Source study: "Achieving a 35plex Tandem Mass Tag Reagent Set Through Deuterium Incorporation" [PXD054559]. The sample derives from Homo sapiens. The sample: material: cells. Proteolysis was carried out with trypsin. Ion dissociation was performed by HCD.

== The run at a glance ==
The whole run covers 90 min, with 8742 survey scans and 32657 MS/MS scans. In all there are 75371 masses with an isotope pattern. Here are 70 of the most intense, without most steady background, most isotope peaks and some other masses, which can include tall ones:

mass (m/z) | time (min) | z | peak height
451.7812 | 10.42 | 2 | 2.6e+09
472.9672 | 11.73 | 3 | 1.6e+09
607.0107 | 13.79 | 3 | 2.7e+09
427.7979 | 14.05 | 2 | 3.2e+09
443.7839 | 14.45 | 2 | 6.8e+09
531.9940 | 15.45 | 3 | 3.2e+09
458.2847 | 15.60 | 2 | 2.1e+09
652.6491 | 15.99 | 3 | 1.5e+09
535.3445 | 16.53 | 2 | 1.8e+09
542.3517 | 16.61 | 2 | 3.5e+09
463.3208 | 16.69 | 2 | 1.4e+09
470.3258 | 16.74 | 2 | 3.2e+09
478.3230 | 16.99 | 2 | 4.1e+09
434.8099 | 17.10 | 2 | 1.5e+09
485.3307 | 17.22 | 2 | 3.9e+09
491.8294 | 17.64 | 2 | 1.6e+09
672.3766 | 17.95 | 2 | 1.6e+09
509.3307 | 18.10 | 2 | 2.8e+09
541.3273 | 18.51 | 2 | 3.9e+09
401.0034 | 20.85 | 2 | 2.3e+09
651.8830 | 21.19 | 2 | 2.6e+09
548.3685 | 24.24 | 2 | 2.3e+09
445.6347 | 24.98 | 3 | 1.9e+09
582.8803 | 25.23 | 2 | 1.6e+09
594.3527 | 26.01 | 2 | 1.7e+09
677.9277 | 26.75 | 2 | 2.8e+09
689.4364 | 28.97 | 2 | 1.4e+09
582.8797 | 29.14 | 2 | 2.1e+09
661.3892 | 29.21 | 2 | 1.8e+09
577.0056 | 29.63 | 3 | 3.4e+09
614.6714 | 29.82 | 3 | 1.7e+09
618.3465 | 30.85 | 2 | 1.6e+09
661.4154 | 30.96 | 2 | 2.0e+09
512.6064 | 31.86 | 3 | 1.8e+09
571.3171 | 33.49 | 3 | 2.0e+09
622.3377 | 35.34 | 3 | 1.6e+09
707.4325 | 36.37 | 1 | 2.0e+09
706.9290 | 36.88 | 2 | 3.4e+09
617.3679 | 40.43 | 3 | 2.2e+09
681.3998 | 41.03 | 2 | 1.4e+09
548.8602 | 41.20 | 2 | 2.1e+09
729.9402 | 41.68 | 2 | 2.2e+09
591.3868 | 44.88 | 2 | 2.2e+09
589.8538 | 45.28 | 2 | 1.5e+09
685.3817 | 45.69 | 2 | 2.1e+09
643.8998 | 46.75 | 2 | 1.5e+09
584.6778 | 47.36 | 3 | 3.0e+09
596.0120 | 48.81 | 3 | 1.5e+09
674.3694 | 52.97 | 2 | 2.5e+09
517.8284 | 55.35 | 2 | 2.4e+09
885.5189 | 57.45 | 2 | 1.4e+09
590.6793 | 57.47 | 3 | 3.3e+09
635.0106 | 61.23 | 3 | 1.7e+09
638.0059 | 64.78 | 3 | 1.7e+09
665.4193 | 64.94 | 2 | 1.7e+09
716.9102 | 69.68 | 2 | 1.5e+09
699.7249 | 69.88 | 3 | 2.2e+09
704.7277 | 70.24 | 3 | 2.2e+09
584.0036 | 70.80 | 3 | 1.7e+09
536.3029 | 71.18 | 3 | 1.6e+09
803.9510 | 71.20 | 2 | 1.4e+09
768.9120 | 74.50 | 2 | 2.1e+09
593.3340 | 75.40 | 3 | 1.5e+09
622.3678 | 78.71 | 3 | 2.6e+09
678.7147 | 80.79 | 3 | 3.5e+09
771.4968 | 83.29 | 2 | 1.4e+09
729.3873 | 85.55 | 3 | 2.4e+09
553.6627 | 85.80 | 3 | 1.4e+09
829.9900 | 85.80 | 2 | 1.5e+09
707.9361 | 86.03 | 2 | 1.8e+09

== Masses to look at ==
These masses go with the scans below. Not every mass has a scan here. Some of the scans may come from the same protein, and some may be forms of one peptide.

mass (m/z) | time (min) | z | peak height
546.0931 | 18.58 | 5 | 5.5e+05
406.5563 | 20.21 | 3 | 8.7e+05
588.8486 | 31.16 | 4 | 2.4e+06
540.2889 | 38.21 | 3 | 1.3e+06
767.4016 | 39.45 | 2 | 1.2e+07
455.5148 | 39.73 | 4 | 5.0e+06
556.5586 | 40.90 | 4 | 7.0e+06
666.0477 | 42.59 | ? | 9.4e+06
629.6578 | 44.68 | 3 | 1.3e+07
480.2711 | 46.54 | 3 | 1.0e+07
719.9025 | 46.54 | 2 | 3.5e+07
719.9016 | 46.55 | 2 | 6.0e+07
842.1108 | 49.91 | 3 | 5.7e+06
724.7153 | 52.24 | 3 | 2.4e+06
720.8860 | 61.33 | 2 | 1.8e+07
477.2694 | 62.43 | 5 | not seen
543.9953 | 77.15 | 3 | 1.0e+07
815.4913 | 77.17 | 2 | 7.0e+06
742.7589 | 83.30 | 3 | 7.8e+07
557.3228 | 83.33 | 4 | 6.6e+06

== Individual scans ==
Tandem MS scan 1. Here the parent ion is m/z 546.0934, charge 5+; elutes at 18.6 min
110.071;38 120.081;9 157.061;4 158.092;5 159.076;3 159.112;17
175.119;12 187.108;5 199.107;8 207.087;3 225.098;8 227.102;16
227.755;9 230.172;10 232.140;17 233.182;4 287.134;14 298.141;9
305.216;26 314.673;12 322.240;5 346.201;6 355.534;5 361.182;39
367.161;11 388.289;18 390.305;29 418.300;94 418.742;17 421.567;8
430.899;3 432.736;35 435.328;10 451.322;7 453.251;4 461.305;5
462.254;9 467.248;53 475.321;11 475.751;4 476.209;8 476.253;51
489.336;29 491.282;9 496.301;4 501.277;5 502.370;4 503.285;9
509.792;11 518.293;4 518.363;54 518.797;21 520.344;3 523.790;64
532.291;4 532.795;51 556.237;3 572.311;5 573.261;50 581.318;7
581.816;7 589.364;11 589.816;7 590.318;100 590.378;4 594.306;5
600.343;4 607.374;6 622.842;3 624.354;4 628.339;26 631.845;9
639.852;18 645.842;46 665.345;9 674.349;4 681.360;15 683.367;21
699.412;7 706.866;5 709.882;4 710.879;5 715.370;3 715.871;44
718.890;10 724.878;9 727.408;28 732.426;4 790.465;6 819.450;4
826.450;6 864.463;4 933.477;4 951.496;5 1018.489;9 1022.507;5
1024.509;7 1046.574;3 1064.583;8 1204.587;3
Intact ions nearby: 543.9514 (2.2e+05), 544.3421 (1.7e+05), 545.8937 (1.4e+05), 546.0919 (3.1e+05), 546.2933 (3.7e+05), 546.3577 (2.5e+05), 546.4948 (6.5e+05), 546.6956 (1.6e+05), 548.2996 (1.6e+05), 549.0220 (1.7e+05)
Marked peaks: 110.071 (H immonium), 158.092 (y1-NH3), 159.076 (int(AS)), 159.112 (int(SV-CO)), 175.119 (y1), 187.108 (int(SV)), 199.107 (int(PE-CO)), 207.087 (int(HS-H2O)), 225.098 (int(HS)), 227.102 (int(PE)), 232.140 (y2), 287.134 (y5^2), 298.141 (int(PEA)), 305.216 (intact tag), 314.673 (b3^2), 355.534 (b7^3), 361.182 (y3), 430.899 (b9^3), 432.736 (b5^2), 467.248 (b6-H2O^2), 476.209 (y4), 476.253 (b6^2), 491.282 (b2), 503.285 (y6^2), 520.344 (int(SK(tmtpro))), 523.790 (b7-H2O^2), 532.795 (b7^2), 556.237 (y5-NH3), 572.311 (b8-H2O^2), 573.261 (y5), 581.318 (b8^2), 581.816 (b8^2 M+1), 589.364 (int(SSK(tmtpro)-H2O)), 590.318 (y8^2), 600.343 (a3), 607.374 (int(SSK(tmtpro))), 628.339 (b3), 639.852 (y9^2), 645.842 (b9^2), 681.360 (b10^2), 683.367 (y10^2), 699.412 (a4), 709.882 (y11-H2O^2), 715.871 (b11-H2O^2), 718.890 (y11^2), 724.878 (b11^2), 727.408 (b4), 732.426 (int(SK(tmtpro)PD)), 864.463 (b5), 933.477 (b6-H2O), 951.496 (b6), 1046.574 (b7-H2O), 1064.583 (b7)
Candidate: (tmtpro)-GEHVHSLPEASVSSK(tmtpro)PDEGR (confidence 99%)
Protein: OTU domain-containing protein 4 (OTUD4, Q01804)

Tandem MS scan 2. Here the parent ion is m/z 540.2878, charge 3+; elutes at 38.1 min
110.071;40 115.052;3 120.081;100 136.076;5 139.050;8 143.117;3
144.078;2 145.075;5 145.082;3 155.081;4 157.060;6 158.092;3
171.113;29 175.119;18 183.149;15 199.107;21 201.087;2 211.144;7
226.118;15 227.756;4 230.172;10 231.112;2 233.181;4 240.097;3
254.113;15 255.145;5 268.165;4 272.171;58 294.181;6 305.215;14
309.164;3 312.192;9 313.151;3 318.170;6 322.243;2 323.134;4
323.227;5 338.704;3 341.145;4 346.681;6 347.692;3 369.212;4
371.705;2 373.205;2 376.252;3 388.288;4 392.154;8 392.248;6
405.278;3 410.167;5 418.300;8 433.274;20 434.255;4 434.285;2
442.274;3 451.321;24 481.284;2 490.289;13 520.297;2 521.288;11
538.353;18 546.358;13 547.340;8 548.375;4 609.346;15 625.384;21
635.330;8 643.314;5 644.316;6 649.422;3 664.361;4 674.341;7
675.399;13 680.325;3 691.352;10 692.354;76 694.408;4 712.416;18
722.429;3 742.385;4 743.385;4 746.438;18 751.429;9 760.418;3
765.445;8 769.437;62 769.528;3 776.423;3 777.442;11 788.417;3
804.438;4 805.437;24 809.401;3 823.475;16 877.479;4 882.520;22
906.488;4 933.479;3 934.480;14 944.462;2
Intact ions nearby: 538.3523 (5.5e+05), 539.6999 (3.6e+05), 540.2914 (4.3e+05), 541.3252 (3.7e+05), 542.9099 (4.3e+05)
Marked peaks: 158.092 (y1-NH3), 175.119 (y1), 255.145 (y2-NH3), 272.171 (y2), 305.215 (intact tag), 405.278 (a1), 433.274 (b1), 546.358 (b2), 643.314 (y5), 675.399 (b3), 742.385 (y6), 746.438 (b4), 877.479 (b5), 944.462 (y8)
Candidate: (tmtpro)-QLEAMVQQDPR (confidence 99%)
Protein: Trafficking protein particle complex subunit 12 (TRAPPC12, Q8WVT3)

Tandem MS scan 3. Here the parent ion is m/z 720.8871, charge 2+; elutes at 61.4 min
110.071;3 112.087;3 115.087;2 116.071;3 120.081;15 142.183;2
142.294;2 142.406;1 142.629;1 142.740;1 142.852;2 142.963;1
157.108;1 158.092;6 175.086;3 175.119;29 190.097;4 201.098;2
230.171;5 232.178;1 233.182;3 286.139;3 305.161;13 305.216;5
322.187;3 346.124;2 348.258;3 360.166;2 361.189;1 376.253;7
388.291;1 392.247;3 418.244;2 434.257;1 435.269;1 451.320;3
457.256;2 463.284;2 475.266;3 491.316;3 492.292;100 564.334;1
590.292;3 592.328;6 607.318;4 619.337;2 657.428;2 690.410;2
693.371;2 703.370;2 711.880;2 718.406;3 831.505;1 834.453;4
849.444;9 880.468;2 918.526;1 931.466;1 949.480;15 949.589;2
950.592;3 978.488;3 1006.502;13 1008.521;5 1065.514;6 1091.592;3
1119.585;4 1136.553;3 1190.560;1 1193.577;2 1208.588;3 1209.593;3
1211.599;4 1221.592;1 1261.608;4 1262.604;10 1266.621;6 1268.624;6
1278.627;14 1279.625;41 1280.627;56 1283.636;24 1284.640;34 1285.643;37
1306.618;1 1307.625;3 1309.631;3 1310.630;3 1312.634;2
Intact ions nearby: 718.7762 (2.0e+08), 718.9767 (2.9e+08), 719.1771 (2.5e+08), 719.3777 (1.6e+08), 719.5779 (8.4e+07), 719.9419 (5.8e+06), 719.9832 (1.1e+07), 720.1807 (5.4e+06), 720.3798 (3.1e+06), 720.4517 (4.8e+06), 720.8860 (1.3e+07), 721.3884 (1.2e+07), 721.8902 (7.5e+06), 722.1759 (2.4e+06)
Marked peaks: 112.087 (R-NH3 immonium), 120.081 (F immonium), 157.108 (y1-H2O), 158.092 (y1-NH3), 175.119 (y1), 286.139 (int(LDG)), 305.161 (y2-NH3), 305.216 (intact tag), 322.187 (y2), 346.124 (int(SEE)), 348.258 (a1), 376.253 (b1), 418.244 (y3-NH3), 435.269 (y3), 463.284 (b2), 475.266 (y4-NH3), 492.292 (y4), 564.334 (a3), 590.292 (y5-NH3), 592.328 (b3), 607.318 (y5), 711.880 (prec-H2O^2), 834.453 (b5), 849.444 (y7), 931.466 (b6-H2O), 949.480 (b6), 978.488 (y8), 1006.502 (b7), 1065.514 (y9), 1091.592 (a8), 1119.585 (b8)
Candidate: (tmtpro)-ASEELDGLFR (confidence 99%)
Protein: Myocyte-specific enhancer factor 2D (MEF2D, Q14814)

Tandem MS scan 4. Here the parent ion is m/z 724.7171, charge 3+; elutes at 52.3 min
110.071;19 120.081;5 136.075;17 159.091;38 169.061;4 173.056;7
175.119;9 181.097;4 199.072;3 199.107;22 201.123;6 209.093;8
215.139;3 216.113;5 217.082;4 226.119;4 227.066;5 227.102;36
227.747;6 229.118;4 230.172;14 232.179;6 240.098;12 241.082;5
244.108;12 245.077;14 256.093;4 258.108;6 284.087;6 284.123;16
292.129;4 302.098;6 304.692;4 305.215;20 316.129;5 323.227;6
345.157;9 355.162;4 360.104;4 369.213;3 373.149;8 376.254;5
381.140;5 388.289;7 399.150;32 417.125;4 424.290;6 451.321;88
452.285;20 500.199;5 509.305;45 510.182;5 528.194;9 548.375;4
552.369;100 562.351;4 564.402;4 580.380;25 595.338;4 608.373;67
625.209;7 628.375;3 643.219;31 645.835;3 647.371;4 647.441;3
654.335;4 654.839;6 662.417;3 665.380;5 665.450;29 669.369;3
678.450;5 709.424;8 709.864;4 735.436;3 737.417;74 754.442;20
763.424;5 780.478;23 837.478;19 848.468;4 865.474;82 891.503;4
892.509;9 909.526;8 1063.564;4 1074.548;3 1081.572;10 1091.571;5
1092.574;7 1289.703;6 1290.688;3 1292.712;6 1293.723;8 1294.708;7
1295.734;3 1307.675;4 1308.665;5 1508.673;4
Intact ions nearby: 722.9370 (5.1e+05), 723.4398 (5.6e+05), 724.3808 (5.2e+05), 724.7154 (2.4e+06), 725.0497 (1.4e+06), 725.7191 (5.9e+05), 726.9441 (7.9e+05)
Marked peaks: 120.081 (F immonium), 173.056 (int(GD)), 199.107 (int(PE-CO)), 201.123 (int(VE-CO)), 209.093 (int(PE-H2O)), 215.139 (int(LT)), 217.082 (int(DE-CO)), 226.119 (int(QP)), 227.066 (int(DE-H2O)), 227.102 (int(PE)), 229.118 (int(VE)), 240.098 (int(EQ-H2O)), 245.077 (int(DE)), 258.108 (int(EQ)), 284.087 (int(EGD-H2O)), 284.123 (int(PEG)), 302.098 (int(EGD)), 305.215 (intact tag), 355.162 (int(EQP)), 360.104 (int(DED)), 399.150 (int(PEGD)), 417.125 (int(GDED)), 424.290 (a1), 451.321 (y1), 452.285 (b1), 509.305 (b2), 528.194 (int(PEGDE)), 552.369 (y2), 580.380 (a3), 608.373 (b3), 643.219 (int(PEGDED)), 647.441 (y3-H2O), 654.335 (y9^2), 665.450 (y3), 709.424 (a4), 737.417 (b4), 780.478 (y4), 837.478 (a5), 865.474 (b5), 909.526 (y5), 1063.564 (y7-H2O), 1074.548 (b7-NH3), 1081.572 (y7), 1091.571 (b7), 1307.675 (y9)
Candidate: (tmtpro)-FGVEQPEGDEDLTK(tmtpro) (confidence 99%)
Protein: DNA-directed RNA polymerase II subunit RPB1 (POLR2A, P24928)

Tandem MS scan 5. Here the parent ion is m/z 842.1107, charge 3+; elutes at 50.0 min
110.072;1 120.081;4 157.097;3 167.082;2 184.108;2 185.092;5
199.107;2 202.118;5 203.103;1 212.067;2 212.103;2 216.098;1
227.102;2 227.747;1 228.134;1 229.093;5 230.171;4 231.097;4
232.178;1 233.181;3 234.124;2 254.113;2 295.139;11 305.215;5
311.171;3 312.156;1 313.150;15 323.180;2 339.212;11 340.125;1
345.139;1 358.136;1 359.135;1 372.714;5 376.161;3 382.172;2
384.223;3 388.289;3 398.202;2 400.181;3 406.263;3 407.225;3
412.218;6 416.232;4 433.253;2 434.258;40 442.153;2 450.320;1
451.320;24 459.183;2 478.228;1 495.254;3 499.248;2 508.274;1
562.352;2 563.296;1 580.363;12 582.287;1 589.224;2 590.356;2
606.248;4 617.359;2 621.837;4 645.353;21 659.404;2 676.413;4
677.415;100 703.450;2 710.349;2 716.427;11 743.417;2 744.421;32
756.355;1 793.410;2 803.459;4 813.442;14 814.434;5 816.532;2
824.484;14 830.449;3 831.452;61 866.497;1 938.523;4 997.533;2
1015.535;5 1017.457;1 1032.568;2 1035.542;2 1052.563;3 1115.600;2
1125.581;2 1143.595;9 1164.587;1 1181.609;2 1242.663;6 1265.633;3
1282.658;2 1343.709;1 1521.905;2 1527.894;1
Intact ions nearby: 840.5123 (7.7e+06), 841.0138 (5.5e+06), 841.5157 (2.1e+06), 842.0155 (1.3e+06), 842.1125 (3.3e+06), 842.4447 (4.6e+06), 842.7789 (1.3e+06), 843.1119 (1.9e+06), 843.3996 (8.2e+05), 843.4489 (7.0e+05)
Marked peaks: 120.081 (F immonium), 157.097 (int(SP-CO)), 167.082 (int(SP-H2O)), 184.108 (int(PN-CO)), 185.092 (int(SP)), 199.107 (int(PE-CO)), 203.103 (int(TE-CO)), 212.103 (int(PN)), 216.098 (int(SQ)), 227.102 (int(PE)), 228.134 (int(QV)), 229.093 (int(NN)), 231.097 (int(TE)), 295.139 (int(PSQ-H2O)), 305.215 (intact tag), 311.171 (int(PNV)), 313.150 (int(PSQ)), 339.212 (y3^2), 340.125 (int(ENN-H2O)), 345.139 (int(TEN)), 358.136 (int(ENN)), 376.161 (int(NNF)), 398.202 (int(PNVS)), 400.181 (int(SPSQ)), 406.263 (a1), 412.218 (int(PSQV)), 434.258 (b1), 451.320 (y1), 459.183 (int(TENN)), 495.254 (int(PNVSP)), 562.352 (y2-H2O), 580.363 (y2), 582.287 (int(PNVSPS)), 617.359 (a3), 645.353 (b3), 659.404 (y3-H2O), 677.415 (y3), 716.427 (a4), 744.421 (b4), 803.459 (a5), 813.442 (b5-H2O), 824.484 (y4), 831.452 (b5), 938.523 (y5), 997.533 (b7-H2O), 1015.535 (b7), 1035.542 (y6-NH3), 1052.563 (y6), 1115.600 (a8), 1125.581 (b8-H2O), 1143.595 (b8), 1164.587 (y7-NH3), 1181.609 (y7), 1242.663 (b9), 1265.633 (y8-NH3), 1282.658 (y8), 1343.709 (b10)
Candidate: (tmtpro)-EPNVSPSQVTENNFPEK(tmtpro) (confidence 99%)
Protein: OTU domain-containing protein 4 (OTUD4, Q01804)

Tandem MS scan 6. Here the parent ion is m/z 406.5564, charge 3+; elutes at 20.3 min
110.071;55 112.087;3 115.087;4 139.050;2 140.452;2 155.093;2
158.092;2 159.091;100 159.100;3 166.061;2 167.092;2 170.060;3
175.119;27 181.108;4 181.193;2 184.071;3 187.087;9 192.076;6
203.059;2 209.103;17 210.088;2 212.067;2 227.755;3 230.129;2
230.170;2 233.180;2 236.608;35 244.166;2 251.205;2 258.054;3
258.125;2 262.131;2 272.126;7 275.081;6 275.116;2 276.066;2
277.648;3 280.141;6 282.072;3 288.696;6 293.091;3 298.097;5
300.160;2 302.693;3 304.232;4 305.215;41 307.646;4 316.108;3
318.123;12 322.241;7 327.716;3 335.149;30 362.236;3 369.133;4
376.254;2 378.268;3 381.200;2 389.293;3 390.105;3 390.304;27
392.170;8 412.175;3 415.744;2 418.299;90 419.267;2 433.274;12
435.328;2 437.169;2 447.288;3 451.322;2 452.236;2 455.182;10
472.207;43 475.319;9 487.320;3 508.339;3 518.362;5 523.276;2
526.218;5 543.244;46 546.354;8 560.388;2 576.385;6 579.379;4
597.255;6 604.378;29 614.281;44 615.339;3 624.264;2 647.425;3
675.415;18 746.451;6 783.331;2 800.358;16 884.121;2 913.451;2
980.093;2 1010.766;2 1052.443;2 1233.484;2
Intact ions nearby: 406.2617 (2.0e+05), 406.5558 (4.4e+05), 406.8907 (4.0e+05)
Marked peaks: 110.071 (H immonium), 112.087 (R-NH3 immonium), 158.092 (y1-NH3), 159.091 (W immonium), 175.119 (y1), 181.108 (int(AH-CO)), 209.103 (int(AH)), 230.129 (int(WA-CO)), 236.608 (y3^2), 258.125 (int(WA)), 272.126 (y4^2), 280.141 (int(AAH)), 298.097 (int(HC(cam))), 305.215 (intact tag), 307.646 (y5^2), 318.123 (y2-NH3), 335.149 (y2), 369.133 (int(AHC(cam))), 390.304 (a1), 392.170 (y6-NH3^2), 418.299 (b1), 455.182 (y3-NH3), 472.207 (y3), 526.218 (y4-NH3), 543.244 (y4), 576.385 (a2), 597.255 (y5-NH3), 604.378 (b2), 614.281 (y5), 647.425 (a3), 675.415 (b3), 746.451 (b4), 783.331 (y6-NH3), 800.358 (y6)
Candidate: (tmtpro)-LWAAHC(cam)R (confidence 99%)
Protein: Histone-lysine N-methyltransferase EZH2 (EZH2, Q15910) (or a close relative)

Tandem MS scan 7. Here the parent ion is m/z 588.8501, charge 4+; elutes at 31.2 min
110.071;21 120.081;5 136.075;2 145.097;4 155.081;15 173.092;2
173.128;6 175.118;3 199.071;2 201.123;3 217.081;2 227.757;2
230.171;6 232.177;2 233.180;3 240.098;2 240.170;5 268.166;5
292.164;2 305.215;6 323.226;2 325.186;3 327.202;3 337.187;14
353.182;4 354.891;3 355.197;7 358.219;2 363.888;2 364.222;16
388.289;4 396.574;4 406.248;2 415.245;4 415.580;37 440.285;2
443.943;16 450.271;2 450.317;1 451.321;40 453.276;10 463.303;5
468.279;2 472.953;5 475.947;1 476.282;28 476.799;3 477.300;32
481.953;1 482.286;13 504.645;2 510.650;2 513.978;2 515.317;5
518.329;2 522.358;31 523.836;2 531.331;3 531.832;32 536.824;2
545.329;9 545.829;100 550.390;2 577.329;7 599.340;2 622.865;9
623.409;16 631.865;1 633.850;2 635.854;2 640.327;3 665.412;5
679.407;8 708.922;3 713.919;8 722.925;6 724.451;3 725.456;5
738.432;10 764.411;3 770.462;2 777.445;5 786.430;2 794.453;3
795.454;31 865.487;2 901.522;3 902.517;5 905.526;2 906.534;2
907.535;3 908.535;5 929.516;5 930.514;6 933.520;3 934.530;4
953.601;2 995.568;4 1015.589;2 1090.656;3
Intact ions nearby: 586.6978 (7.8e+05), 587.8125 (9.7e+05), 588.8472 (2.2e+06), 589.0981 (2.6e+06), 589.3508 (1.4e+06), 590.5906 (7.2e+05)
Marked peaks: 110.071 (H immonium), 145.097 (int(TA-CO)), 155.081 (int(PG)), 173.092 (int(TA)), 173.128 (int(LS-CO)), 199.071 (int(SE-H2O)), 201.123 (int(LS)), 217.081 (int(SE)), 268.166 (int(PGL)), 305.215 (intact tag), 355.197 (int(PGLS)), 364.222 (b4^3), 396.574 (b5^3), 415.580 (b6^3), 451.321 (y1), 453.276 (b7^3), 468.279 (int(PGLSI)), 477.300 (b3^2), 482.286 (b8^3), 522.358 (y2), 536.824 (b4-H2O^2), 545.829 (b4^2), 577.329 (b11^3), 622.865 (b6^2), 623.409 (y3), 631.865 (y10^2), 679.407 (b7^2), 713.919 (b8-H2O^2), 722.925 (b8^2), 738.432 (y4), 770.462 (b9-H2O^2), 777.445 (y5-H2O), 795.454 (y5), 865.487 (b11^2), 908.535 (y6), 953.601 (b3), 995.568 (y7), 1090.656 (b4)
Candidate: (tmtpro)-K(tmtpro)SEHPGLSIGDTAK(tmtpro) (confidence 99%)
Protein: High mobility group protein B2 (HMGB2, P26583)

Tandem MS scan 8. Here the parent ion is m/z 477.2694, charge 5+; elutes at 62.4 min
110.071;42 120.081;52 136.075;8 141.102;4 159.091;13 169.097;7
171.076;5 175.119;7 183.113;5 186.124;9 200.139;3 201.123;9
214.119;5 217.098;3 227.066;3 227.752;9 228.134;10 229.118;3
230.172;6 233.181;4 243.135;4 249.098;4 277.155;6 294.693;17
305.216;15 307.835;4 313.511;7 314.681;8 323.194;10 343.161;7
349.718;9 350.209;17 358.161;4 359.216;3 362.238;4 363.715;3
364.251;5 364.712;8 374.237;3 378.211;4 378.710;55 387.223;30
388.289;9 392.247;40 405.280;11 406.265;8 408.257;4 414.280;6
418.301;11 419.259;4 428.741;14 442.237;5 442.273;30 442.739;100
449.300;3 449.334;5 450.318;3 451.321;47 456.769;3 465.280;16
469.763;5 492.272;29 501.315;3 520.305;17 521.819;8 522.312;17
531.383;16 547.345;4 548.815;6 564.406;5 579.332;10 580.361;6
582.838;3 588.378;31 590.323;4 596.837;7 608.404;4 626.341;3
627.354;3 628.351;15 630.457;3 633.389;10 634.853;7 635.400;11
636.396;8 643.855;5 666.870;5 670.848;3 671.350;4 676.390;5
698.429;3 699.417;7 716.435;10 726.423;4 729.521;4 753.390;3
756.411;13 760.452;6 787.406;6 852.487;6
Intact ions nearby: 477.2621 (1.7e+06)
Marked peaks: 110.071 (H immonium), 159.091 (W immonium), 186.124 (int(NV-CO)), 200.139 (int(QV-CO)), 201.123 (int(DI-CO)), 214.119 (int(NV)), 228.134 (int(QV)), 229.118 (int(DI)), 243.135 (int(LE)), 294.693 (y2^2), 305.216 (intact tag), 314.681 (b2^2), 343.161 (int(DIN)), 350.209 (y3-NH3^2), 358.161 (int(LED)), 378.710 (b3^2), 408.257 (y4^2), 414.280 (a1), 442.273 (b1), 442.739 (b4^2), 451.321 (y1), 456.769 (y5-NH3^2), 465.280 (y5^2), 492.272 (b5^2), 521.819 (y6^2), 548.815 (b6^2), 579.332 (y7^2), 588.378 (y2), 628.351 (b2), 634.853 (y8-H2O^2), 643.855 (y8^2), 670.848 (b8^2), 671.350 (b8^2 M+1), 698.429 (y3-H2O), 699.417 (y3-NH3), 716.435 (y3), 756.411 (b3)
Candidate: (tmtpro)-HWQQVLEDINVQHK(tmtpro) (confidence 99%)
Protein: Mediator of RNA polymerase II transcription subunit 28 (MED28, Q9H204)

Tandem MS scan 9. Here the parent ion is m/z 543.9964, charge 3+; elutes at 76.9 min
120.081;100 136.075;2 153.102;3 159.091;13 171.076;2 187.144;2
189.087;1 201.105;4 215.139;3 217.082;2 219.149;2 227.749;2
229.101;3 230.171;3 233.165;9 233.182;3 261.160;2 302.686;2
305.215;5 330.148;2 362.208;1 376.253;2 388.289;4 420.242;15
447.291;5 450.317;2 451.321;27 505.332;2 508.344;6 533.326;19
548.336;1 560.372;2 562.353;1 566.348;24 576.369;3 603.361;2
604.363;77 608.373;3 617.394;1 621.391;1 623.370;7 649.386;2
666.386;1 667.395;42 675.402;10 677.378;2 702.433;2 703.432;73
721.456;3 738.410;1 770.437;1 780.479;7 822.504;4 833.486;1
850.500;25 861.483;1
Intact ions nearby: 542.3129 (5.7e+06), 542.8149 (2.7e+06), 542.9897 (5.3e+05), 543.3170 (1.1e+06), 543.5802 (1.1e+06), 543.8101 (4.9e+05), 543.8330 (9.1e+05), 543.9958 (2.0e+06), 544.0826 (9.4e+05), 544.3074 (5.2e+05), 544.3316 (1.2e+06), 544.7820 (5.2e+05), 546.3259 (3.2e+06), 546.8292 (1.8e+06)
Marked peaks: 120.081 (F immonium), 187.144 (int(IT-CO)), 189.087 (int(TD-CO)), 215.139 (int(IT)), 217.082 (int(TD)), 233.165 (int(FI-CO)), 261.160 (int(FI)), 305.215 (intact tag), 362.208 (int(FIT)), 420.242 (b1), 451.321 (y1), 505.332 (a2), 533.326 (b2), 548.336 (y2-H2O), 566.348 (y2), 576.369 (a3), 604.363 (b3), 649.386 (y3-H2O), 667.395 (y3), 703.432 (b4), 780.479 (y4), 822.504 (a5), 850.500 (b5)
Candidate: (tmtpro)-DIAVFITDK(tmtpro) (confidence 99%)
Protein: Nucleolar protein 9 (NOP9, Q86U38)

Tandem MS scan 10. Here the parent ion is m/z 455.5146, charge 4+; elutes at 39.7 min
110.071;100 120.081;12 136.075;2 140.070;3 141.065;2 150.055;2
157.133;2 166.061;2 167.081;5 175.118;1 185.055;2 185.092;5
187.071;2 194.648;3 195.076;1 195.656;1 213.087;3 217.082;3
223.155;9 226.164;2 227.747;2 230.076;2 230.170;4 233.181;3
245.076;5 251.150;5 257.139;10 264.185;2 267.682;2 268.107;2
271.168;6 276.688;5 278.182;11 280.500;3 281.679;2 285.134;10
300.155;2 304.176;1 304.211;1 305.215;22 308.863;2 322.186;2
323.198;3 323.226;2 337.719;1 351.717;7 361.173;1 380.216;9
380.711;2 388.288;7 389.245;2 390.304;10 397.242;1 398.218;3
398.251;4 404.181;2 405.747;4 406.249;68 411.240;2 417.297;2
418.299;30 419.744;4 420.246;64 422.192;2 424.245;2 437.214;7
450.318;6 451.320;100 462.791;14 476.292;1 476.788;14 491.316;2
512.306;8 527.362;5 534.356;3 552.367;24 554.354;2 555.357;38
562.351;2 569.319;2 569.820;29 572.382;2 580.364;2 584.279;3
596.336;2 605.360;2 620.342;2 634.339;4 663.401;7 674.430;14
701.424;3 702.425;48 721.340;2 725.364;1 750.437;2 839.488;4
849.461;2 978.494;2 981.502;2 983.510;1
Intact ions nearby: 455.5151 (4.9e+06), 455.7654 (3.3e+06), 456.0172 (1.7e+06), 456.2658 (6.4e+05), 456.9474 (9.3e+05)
Marked peaks: 110.071 (H immonium), 120.081 (F immonium), 187.071 (int(AD)), 217.082 (int(DE-CO)), 223.155 (int(HI-CO)), 226.164 (y1^2), 245.076 (int(DE)), 251.150 (int(HI)), 257.139 (int(HF-CO)), 267.682 (y2-H2O^2), 276.688 (y2^2), 278.182 (b2^2), 280.500 (b4^3), 285.134 (int(HF)), 300.155 (int(IAD)), 305.215 (intact tag), 322.186 (int(HIA)), 351.717 (b3^2), 380.216 (b7^3), 390.304 (a1), 398.218 (int(FHI)), 411.240 (b4-H2O^2), 418.299 (b1), 420.246 (b4^2), 422.192 (int(HFH)), 437.214 (int(HIAD)), 451.320 (y1), 476.788 (b5^2), 512.306 (b6^2), 527.362 (a2), 534.356 (y2-H2O), 552.367 (y2), 555.357 (b2), 569.820 (b7^2), 634.339 (b8^2), 663.401 (y3-H2O), 674.430 (a3), 702.425 (b3), 839.488 (b4), 849.461 (y5-H2O)
Candidate: (tmtpro)-IHFHIADETK(tmtpro) (confidence 99%)
Protein: Ubiquitin carboxyl-terminal hydrolase 54 (USP54, Q70EL1)

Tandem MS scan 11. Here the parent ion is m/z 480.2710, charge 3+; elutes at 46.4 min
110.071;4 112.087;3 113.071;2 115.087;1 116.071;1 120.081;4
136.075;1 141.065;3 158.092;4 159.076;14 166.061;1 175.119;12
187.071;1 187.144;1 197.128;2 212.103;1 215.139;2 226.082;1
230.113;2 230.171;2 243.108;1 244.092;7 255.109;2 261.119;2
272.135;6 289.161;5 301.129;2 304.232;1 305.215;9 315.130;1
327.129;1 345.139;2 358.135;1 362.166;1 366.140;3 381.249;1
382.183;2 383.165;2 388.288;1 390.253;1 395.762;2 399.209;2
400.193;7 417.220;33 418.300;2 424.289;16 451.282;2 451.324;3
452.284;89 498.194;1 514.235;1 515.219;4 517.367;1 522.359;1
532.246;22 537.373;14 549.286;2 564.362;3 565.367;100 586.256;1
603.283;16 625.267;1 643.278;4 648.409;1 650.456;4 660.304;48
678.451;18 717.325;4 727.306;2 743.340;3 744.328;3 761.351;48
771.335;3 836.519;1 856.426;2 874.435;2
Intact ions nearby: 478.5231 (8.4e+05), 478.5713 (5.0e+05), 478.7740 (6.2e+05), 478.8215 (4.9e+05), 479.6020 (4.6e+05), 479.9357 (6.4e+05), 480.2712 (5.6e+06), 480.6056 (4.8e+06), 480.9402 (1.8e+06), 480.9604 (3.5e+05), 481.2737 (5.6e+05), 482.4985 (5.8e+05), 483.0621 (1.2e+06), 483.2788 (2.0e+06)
Marked peaks: 112.087 (R-NH3 immonium), 120.081 (F immonium), 141.065 (int(TG-H2O)), 158.092 (y1-NH3), 159.076 (int(TG)), 175.119 (y1), 187.071 (int(AD)), 187.144 (int(IT-CO)), 197.128 (int(IT-H2O)), 212.103 (int(TGA-H2O)), 215.139 (int(IT)), 230.113 (int(TGA)), 243.108 (int(QN)), 244.092 (int(DQ)), 272.135 (y2-NH3), 289.161 (y2), 305.215 (intact tag), 315.130 (int(ADQ)), 345.139 (int(TGAD)), 358.135 (int(DQN)), 399.209 (y3-H2O), 400.193 (y3-NH3), 417.220 (y3), 424.289 (a1), 452.284 (b1), 514.235 (y4-H2O), 515.219 (y4-NH3), 532.246 (y4), 537.373 (a2), 565.367 (b2), 586.256 (y5-NH3), 603.283 (y5), 643.278 (y6-NH3), 650.456 (a3), 660.304 (y6), 678.451 (b3), 743.340 (y7-H2O), 744.328 (y7-NH3), 761.351 (y7), 836.519 (b5), 856.426 (y8-H2O), 874.435 (y8)
Candidate: (tmtpro)-FLITGADQNR (confidence 99%)
Protein: Enhancer of mRNA-decapping protein 4 (EDC4, Q6P2E9)

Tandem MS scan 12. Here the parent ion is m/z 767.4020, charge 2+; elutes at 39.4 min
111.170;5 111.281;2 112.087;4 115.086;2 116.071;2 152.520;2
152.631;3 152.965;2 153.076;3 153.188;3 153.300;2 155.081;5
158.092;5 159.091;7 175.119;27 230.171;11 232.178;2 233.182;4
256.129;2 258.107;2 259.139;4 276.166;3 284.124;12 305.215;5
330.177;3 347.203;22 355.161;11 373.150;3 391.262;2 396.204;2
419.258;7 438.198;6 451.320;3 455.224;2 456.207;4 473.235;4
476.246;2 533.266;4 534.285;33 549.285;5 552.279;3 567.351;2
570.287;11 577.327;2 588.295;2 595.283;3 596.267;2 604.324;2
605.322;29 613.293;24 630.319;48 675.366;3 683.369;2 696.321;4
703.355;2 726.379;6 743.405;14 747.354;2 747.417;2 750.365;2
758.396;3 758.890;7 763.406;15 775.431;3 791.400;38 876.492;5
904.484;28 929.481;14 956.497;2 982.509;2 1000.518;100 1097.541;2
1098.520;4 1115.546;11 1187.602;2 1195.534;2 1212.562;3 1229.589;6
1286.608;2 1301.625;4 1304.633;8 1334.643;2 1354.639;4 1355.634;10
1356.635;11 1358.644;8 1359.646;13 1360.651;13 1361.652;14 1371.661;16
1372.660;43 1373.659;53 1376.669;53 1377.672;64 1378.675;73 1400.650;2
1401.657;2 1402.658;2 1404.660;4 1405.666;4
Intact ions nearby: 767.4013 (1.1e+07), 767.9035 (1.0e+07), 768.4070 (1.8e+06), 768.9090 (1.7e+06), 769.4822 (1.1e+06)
Marked peaks: 112.087 (R-NH3 immonium), 155.081 (int(PG)), 158.092 (y1-NH3), 159.091 (W immonium), 175.119 (y1), 258.107 (int(GEA)), 259.139 (y2-NH3), 276.166 (y2), 284.124 (int(PGE)), 305.215 (intact tag), 330.177 (y3-NH3), 347.203 (y3), 355.161 (int(PGEA)), 373.150 (int(DAW)), 391.262 (a1), 419.258 (b1), 456.207 (int(PGEAT)), 476.246 (y4), 533.266 (y5), 534.285 (b2), 577.327 (a3), 588.295 (b3-NH3), 605.322 (b3), 613.293 (y6-NH3), 630.319 (y6), 726.379 (y7-NH3), 743.405 (y7), 758.396 (prec-H2O^2), 758.890 (prec-NH3^2), 763.406 (a4), 791.400 (b4), 876.492 (a5), 904.484 (b5), 929.481 (y8), 982.509 (y9-H2O), 1000.518 (y9), 1097.541 (y10-H2O), 1098.520 (y10-NH3), 1115.546 (y10), 1187.602 (b8)
Candidate: (tmtpro)-NDAWLPGEATR (confidence 99%)
Protein: Trafficking protein particle complex subunit 12 (TRAPPC12, Q8WVT3)

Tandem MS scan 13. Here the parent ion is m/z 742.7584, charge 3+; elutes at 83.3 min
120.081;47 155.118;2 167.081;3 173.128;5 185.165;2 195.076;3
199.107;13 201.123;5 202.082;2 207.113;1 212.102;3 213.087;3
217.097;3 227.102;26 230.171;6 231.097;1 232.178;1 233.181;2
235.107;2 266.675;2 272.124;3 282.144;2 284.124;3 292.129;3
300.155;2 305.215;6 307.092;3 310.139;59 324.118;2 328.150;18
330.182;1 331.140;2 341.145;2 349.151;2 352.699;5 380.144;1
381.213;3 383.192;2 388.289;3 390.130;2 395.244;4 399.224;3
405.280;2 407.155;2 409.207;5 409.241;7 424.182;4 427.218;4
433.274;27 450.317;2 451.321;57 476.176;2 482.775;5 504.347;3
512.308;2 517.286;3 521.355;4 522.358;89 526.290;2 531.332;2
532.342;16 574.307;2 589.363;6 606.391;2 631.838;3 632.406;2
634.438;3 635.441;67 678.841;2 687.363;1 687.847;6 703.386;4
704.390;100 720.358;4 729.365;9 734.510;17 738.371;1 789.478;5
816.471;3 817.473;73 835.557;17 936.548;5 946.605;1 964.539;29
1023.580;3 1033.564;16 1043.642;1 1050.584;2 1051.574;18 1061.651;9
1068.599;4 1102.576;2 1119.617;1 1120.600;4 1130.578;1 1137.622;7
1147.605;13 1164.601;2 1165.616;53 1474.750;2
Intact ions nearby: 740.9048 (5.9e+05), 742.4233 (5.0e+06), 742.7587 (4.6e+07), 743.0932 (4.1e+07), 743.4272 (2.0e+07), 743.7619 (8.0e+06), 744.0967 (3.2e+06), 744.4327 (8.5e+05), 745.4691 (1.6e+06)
Marked peaks: 120.081 (F immonium), 173.128 (int(TV-CO)), 199.107 (int(PE-CO)), 201.123 (int(TV)), 202.082 (int(SN)), 207.113 (int(FS-CO)), 212.102 (int(NP)), 213.087 (int(ET-H2O)), 217.097 (int(FS-H2O)), 227.102 (int(PE)), 231.097 (int(ET)), 235.107 (int(FS)), 272.124 (int(VGD)), 305.215 (intact tag), 310.139 (int(PET-H2O)), 328.150 (int(PET)), 331.140 (int(FSN-H2O)), 341.145 (int(NPE)), 349.151 (int(FSN)), 405.280 (a1), 427.218 (int(PETV)), 433.274 (b1), 451.321 (y1), 504.347 (a2), 522.358 (y2), 531.332 (y7^2), 532.342 (b2), 589.363 (b3), 635.441 (y3), 687.363 (b4-NH3), 704.390 (b4), 734.510 (y4), 789.478 (a5), 817.473 (b5), 835.557 (y5), 936.548 (a6), 964.539 (b6), 1023.580 (a7), 1033.564 (b7-H2O), 1043.642 (y7-H2O), 1051.574 (b7), 1061.651 (y7), 1137.622 (a8), 1147.605 (b8-H2O), 1165.616 (b8), 1474.750 (b11-H2O)
Candidate: (tmtpro)-QVGDIFSNPETVLAK(tmtpro) (confidence 99%)
Protein: Exocyst complex component 5 (EXOC5, O00471)

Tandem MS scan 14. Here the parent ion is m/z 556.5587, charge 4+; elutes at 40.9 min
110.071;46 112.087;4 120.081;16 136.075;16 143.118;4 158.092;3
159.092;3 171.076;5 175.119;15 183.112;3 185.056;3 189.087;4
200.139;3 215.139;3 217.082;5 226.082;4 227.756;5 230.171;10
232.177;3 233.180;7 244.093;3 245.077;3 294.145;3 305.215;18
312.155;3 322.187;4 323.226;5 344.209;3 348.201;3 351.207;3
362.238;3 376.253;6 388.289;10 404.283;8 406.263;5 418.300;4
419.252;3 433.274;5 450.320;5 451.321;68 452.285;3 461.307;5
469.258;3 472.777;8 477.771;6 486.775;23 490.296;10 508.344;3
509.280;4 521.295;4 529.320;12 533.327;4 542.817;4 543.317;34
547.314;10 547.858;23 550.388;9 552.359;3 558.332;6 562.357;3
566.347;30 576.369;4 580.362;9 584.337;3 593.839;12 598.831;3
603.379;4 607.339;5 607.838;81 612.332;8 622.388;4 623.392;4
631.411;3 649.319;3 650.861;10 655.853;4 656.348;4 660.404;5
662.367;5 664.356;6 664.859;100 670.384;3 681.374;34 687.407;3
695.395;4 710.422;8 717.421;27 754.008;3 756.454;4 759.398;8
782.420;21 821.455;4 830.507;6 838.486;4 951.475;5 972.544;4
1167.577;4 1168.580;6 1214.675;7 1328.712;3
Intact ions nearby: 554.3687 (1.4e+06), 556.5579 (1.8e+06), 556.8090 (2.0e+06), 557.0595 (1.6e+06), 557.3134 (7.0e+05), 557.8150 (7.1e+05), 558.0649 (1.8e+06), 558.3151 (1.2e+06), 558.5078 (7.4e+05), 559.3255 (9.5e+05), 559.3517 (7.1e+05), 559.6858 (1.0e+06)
Marked peaks: 112.087 (R-NH3 immonium), 171.076 (int(ST-H2O)), 189.087 (int(ST)), 215.139 (int(TL)), 217.082 (int(TD)), 226.082 (int(EN-H2O)), 244.093 (int(EN)), 305.215 (intact tag), 344.209 (b3^2), 451.321 (y1), 477.771 (b6-H2O^2), 486.775 (b6^2), 543.317 (b7^2), 566.347 (y2), 598.831 (b8-H2O^2), 607.838 (b8^2), 655.853 (b9-H2O^2), 656.348 (b9-NH3^2), 664.859 (b9^2), 670.384 (b3-NH3), 681.374 (y3), 687.407 (b3), 782.420 (y4), 972.544 (b6), 1214.675 (b8), 1328.712 (b9)
Candidate: (tmtpro)-RPEPSTLENITDDK(tmtpro) (confidence 99%)
Protein: OTU domain-containing protein 4 (OTUD4, Q01804)

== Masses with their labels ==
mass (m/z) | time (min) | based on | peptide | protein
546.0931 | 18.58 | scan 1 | (tmtpro)-GEHVHSLPEASVSSK(tmtpro)PDEGR | OTUD4
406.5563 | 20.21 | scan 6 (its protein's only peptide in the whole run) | (tmtpro)-LWAAHC(cam)R | EZH2 (or a close relative) (rests on one peptide)
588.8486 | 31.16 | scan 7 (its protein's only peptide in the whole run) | (tmtpro)-K(tmtpro)SEHPGLSIGDTAK(tmtpro) | HMGB2 (rests on one peptide)
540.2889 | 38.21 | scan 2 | (tmtpro)-QLEAMVQQDPR | TRAPPC12
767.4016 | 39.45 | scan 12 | (tmtpro)-NDAWLPGEATR | TRAPPC12
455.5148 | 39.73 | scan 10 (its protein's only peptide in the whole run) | (tmtpro)-IHFHIADETK(tmtpro) | USP54 (rests on one peptide)
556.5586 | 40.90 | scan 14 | (tmtpro)-RPEPSTLENITDDK(tmtpro) | OTUD4
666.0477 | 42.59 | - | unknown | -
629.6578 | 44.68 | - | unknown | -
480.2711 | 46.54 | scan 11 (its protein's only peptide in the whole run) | (tmtpro)-FLITGADQNR | EDC4 (rests on one peptide)
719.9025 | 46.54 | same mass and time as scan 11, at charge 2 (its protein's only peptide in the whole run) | (tmtpro)-FLITGADQNR | EDC4 (rests on one peptide)
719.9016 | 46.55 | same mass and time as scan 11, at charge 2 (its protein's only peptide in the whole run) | (tmtpro)-FLITGADQNR | EDC4 (rests on one peptide)
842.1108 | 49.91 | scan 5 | (tmtpro)-EPNVSPSQVTENNFPEK(tmtpro) | OTUD4
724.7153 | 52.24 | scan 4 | (tmtpro)-FGVEQPEGDEDLTK(tmtpro) | POLR2A
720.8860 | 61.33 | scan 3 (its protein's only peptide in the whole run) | (tmtpro)-ASEELDGLFR | MEF2D (rests on one peptide)
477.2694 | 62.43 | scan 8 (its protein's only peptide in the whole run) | (tmtpro)-HWQQVLEDINVQHK(tmtpro) | MED28 (rests on one peptide)
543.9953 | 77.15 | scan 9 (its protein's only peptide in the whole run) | (tmtpro)-DIAVFITDK(tmtpro) | NOP9 (rests on one peptide)
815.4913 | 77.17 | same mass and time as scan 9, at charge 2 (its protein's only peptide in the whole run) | (tmtpro)-DIAVFITDK(tmtpro) | NOP9 (rests on one peptide)
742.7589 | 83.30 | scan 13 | (tmtpro)-QVGDIFSNPETVLAK(tmtpro) | EXOC5
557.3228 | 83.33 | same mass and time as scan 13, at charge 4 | (tmtpro)-QVGDIFSNPETVLAK(tmtpro) | EXOC5

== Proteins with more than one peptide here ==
- Scans 1, 5 and 14: 3 peptides of OTU domain-containing protein 4 (OTUD4, Q01804). These scans cover residues 122-138, 527-540 and 917-936 of its 1114 residues.
- Scans 2 and 12: 2 peptides of Trafficking protein particle complex subunit 12 (TRAPPC12, Q8WVT3). These scans cover residues 307-317 and 676-686 of its 735 residues.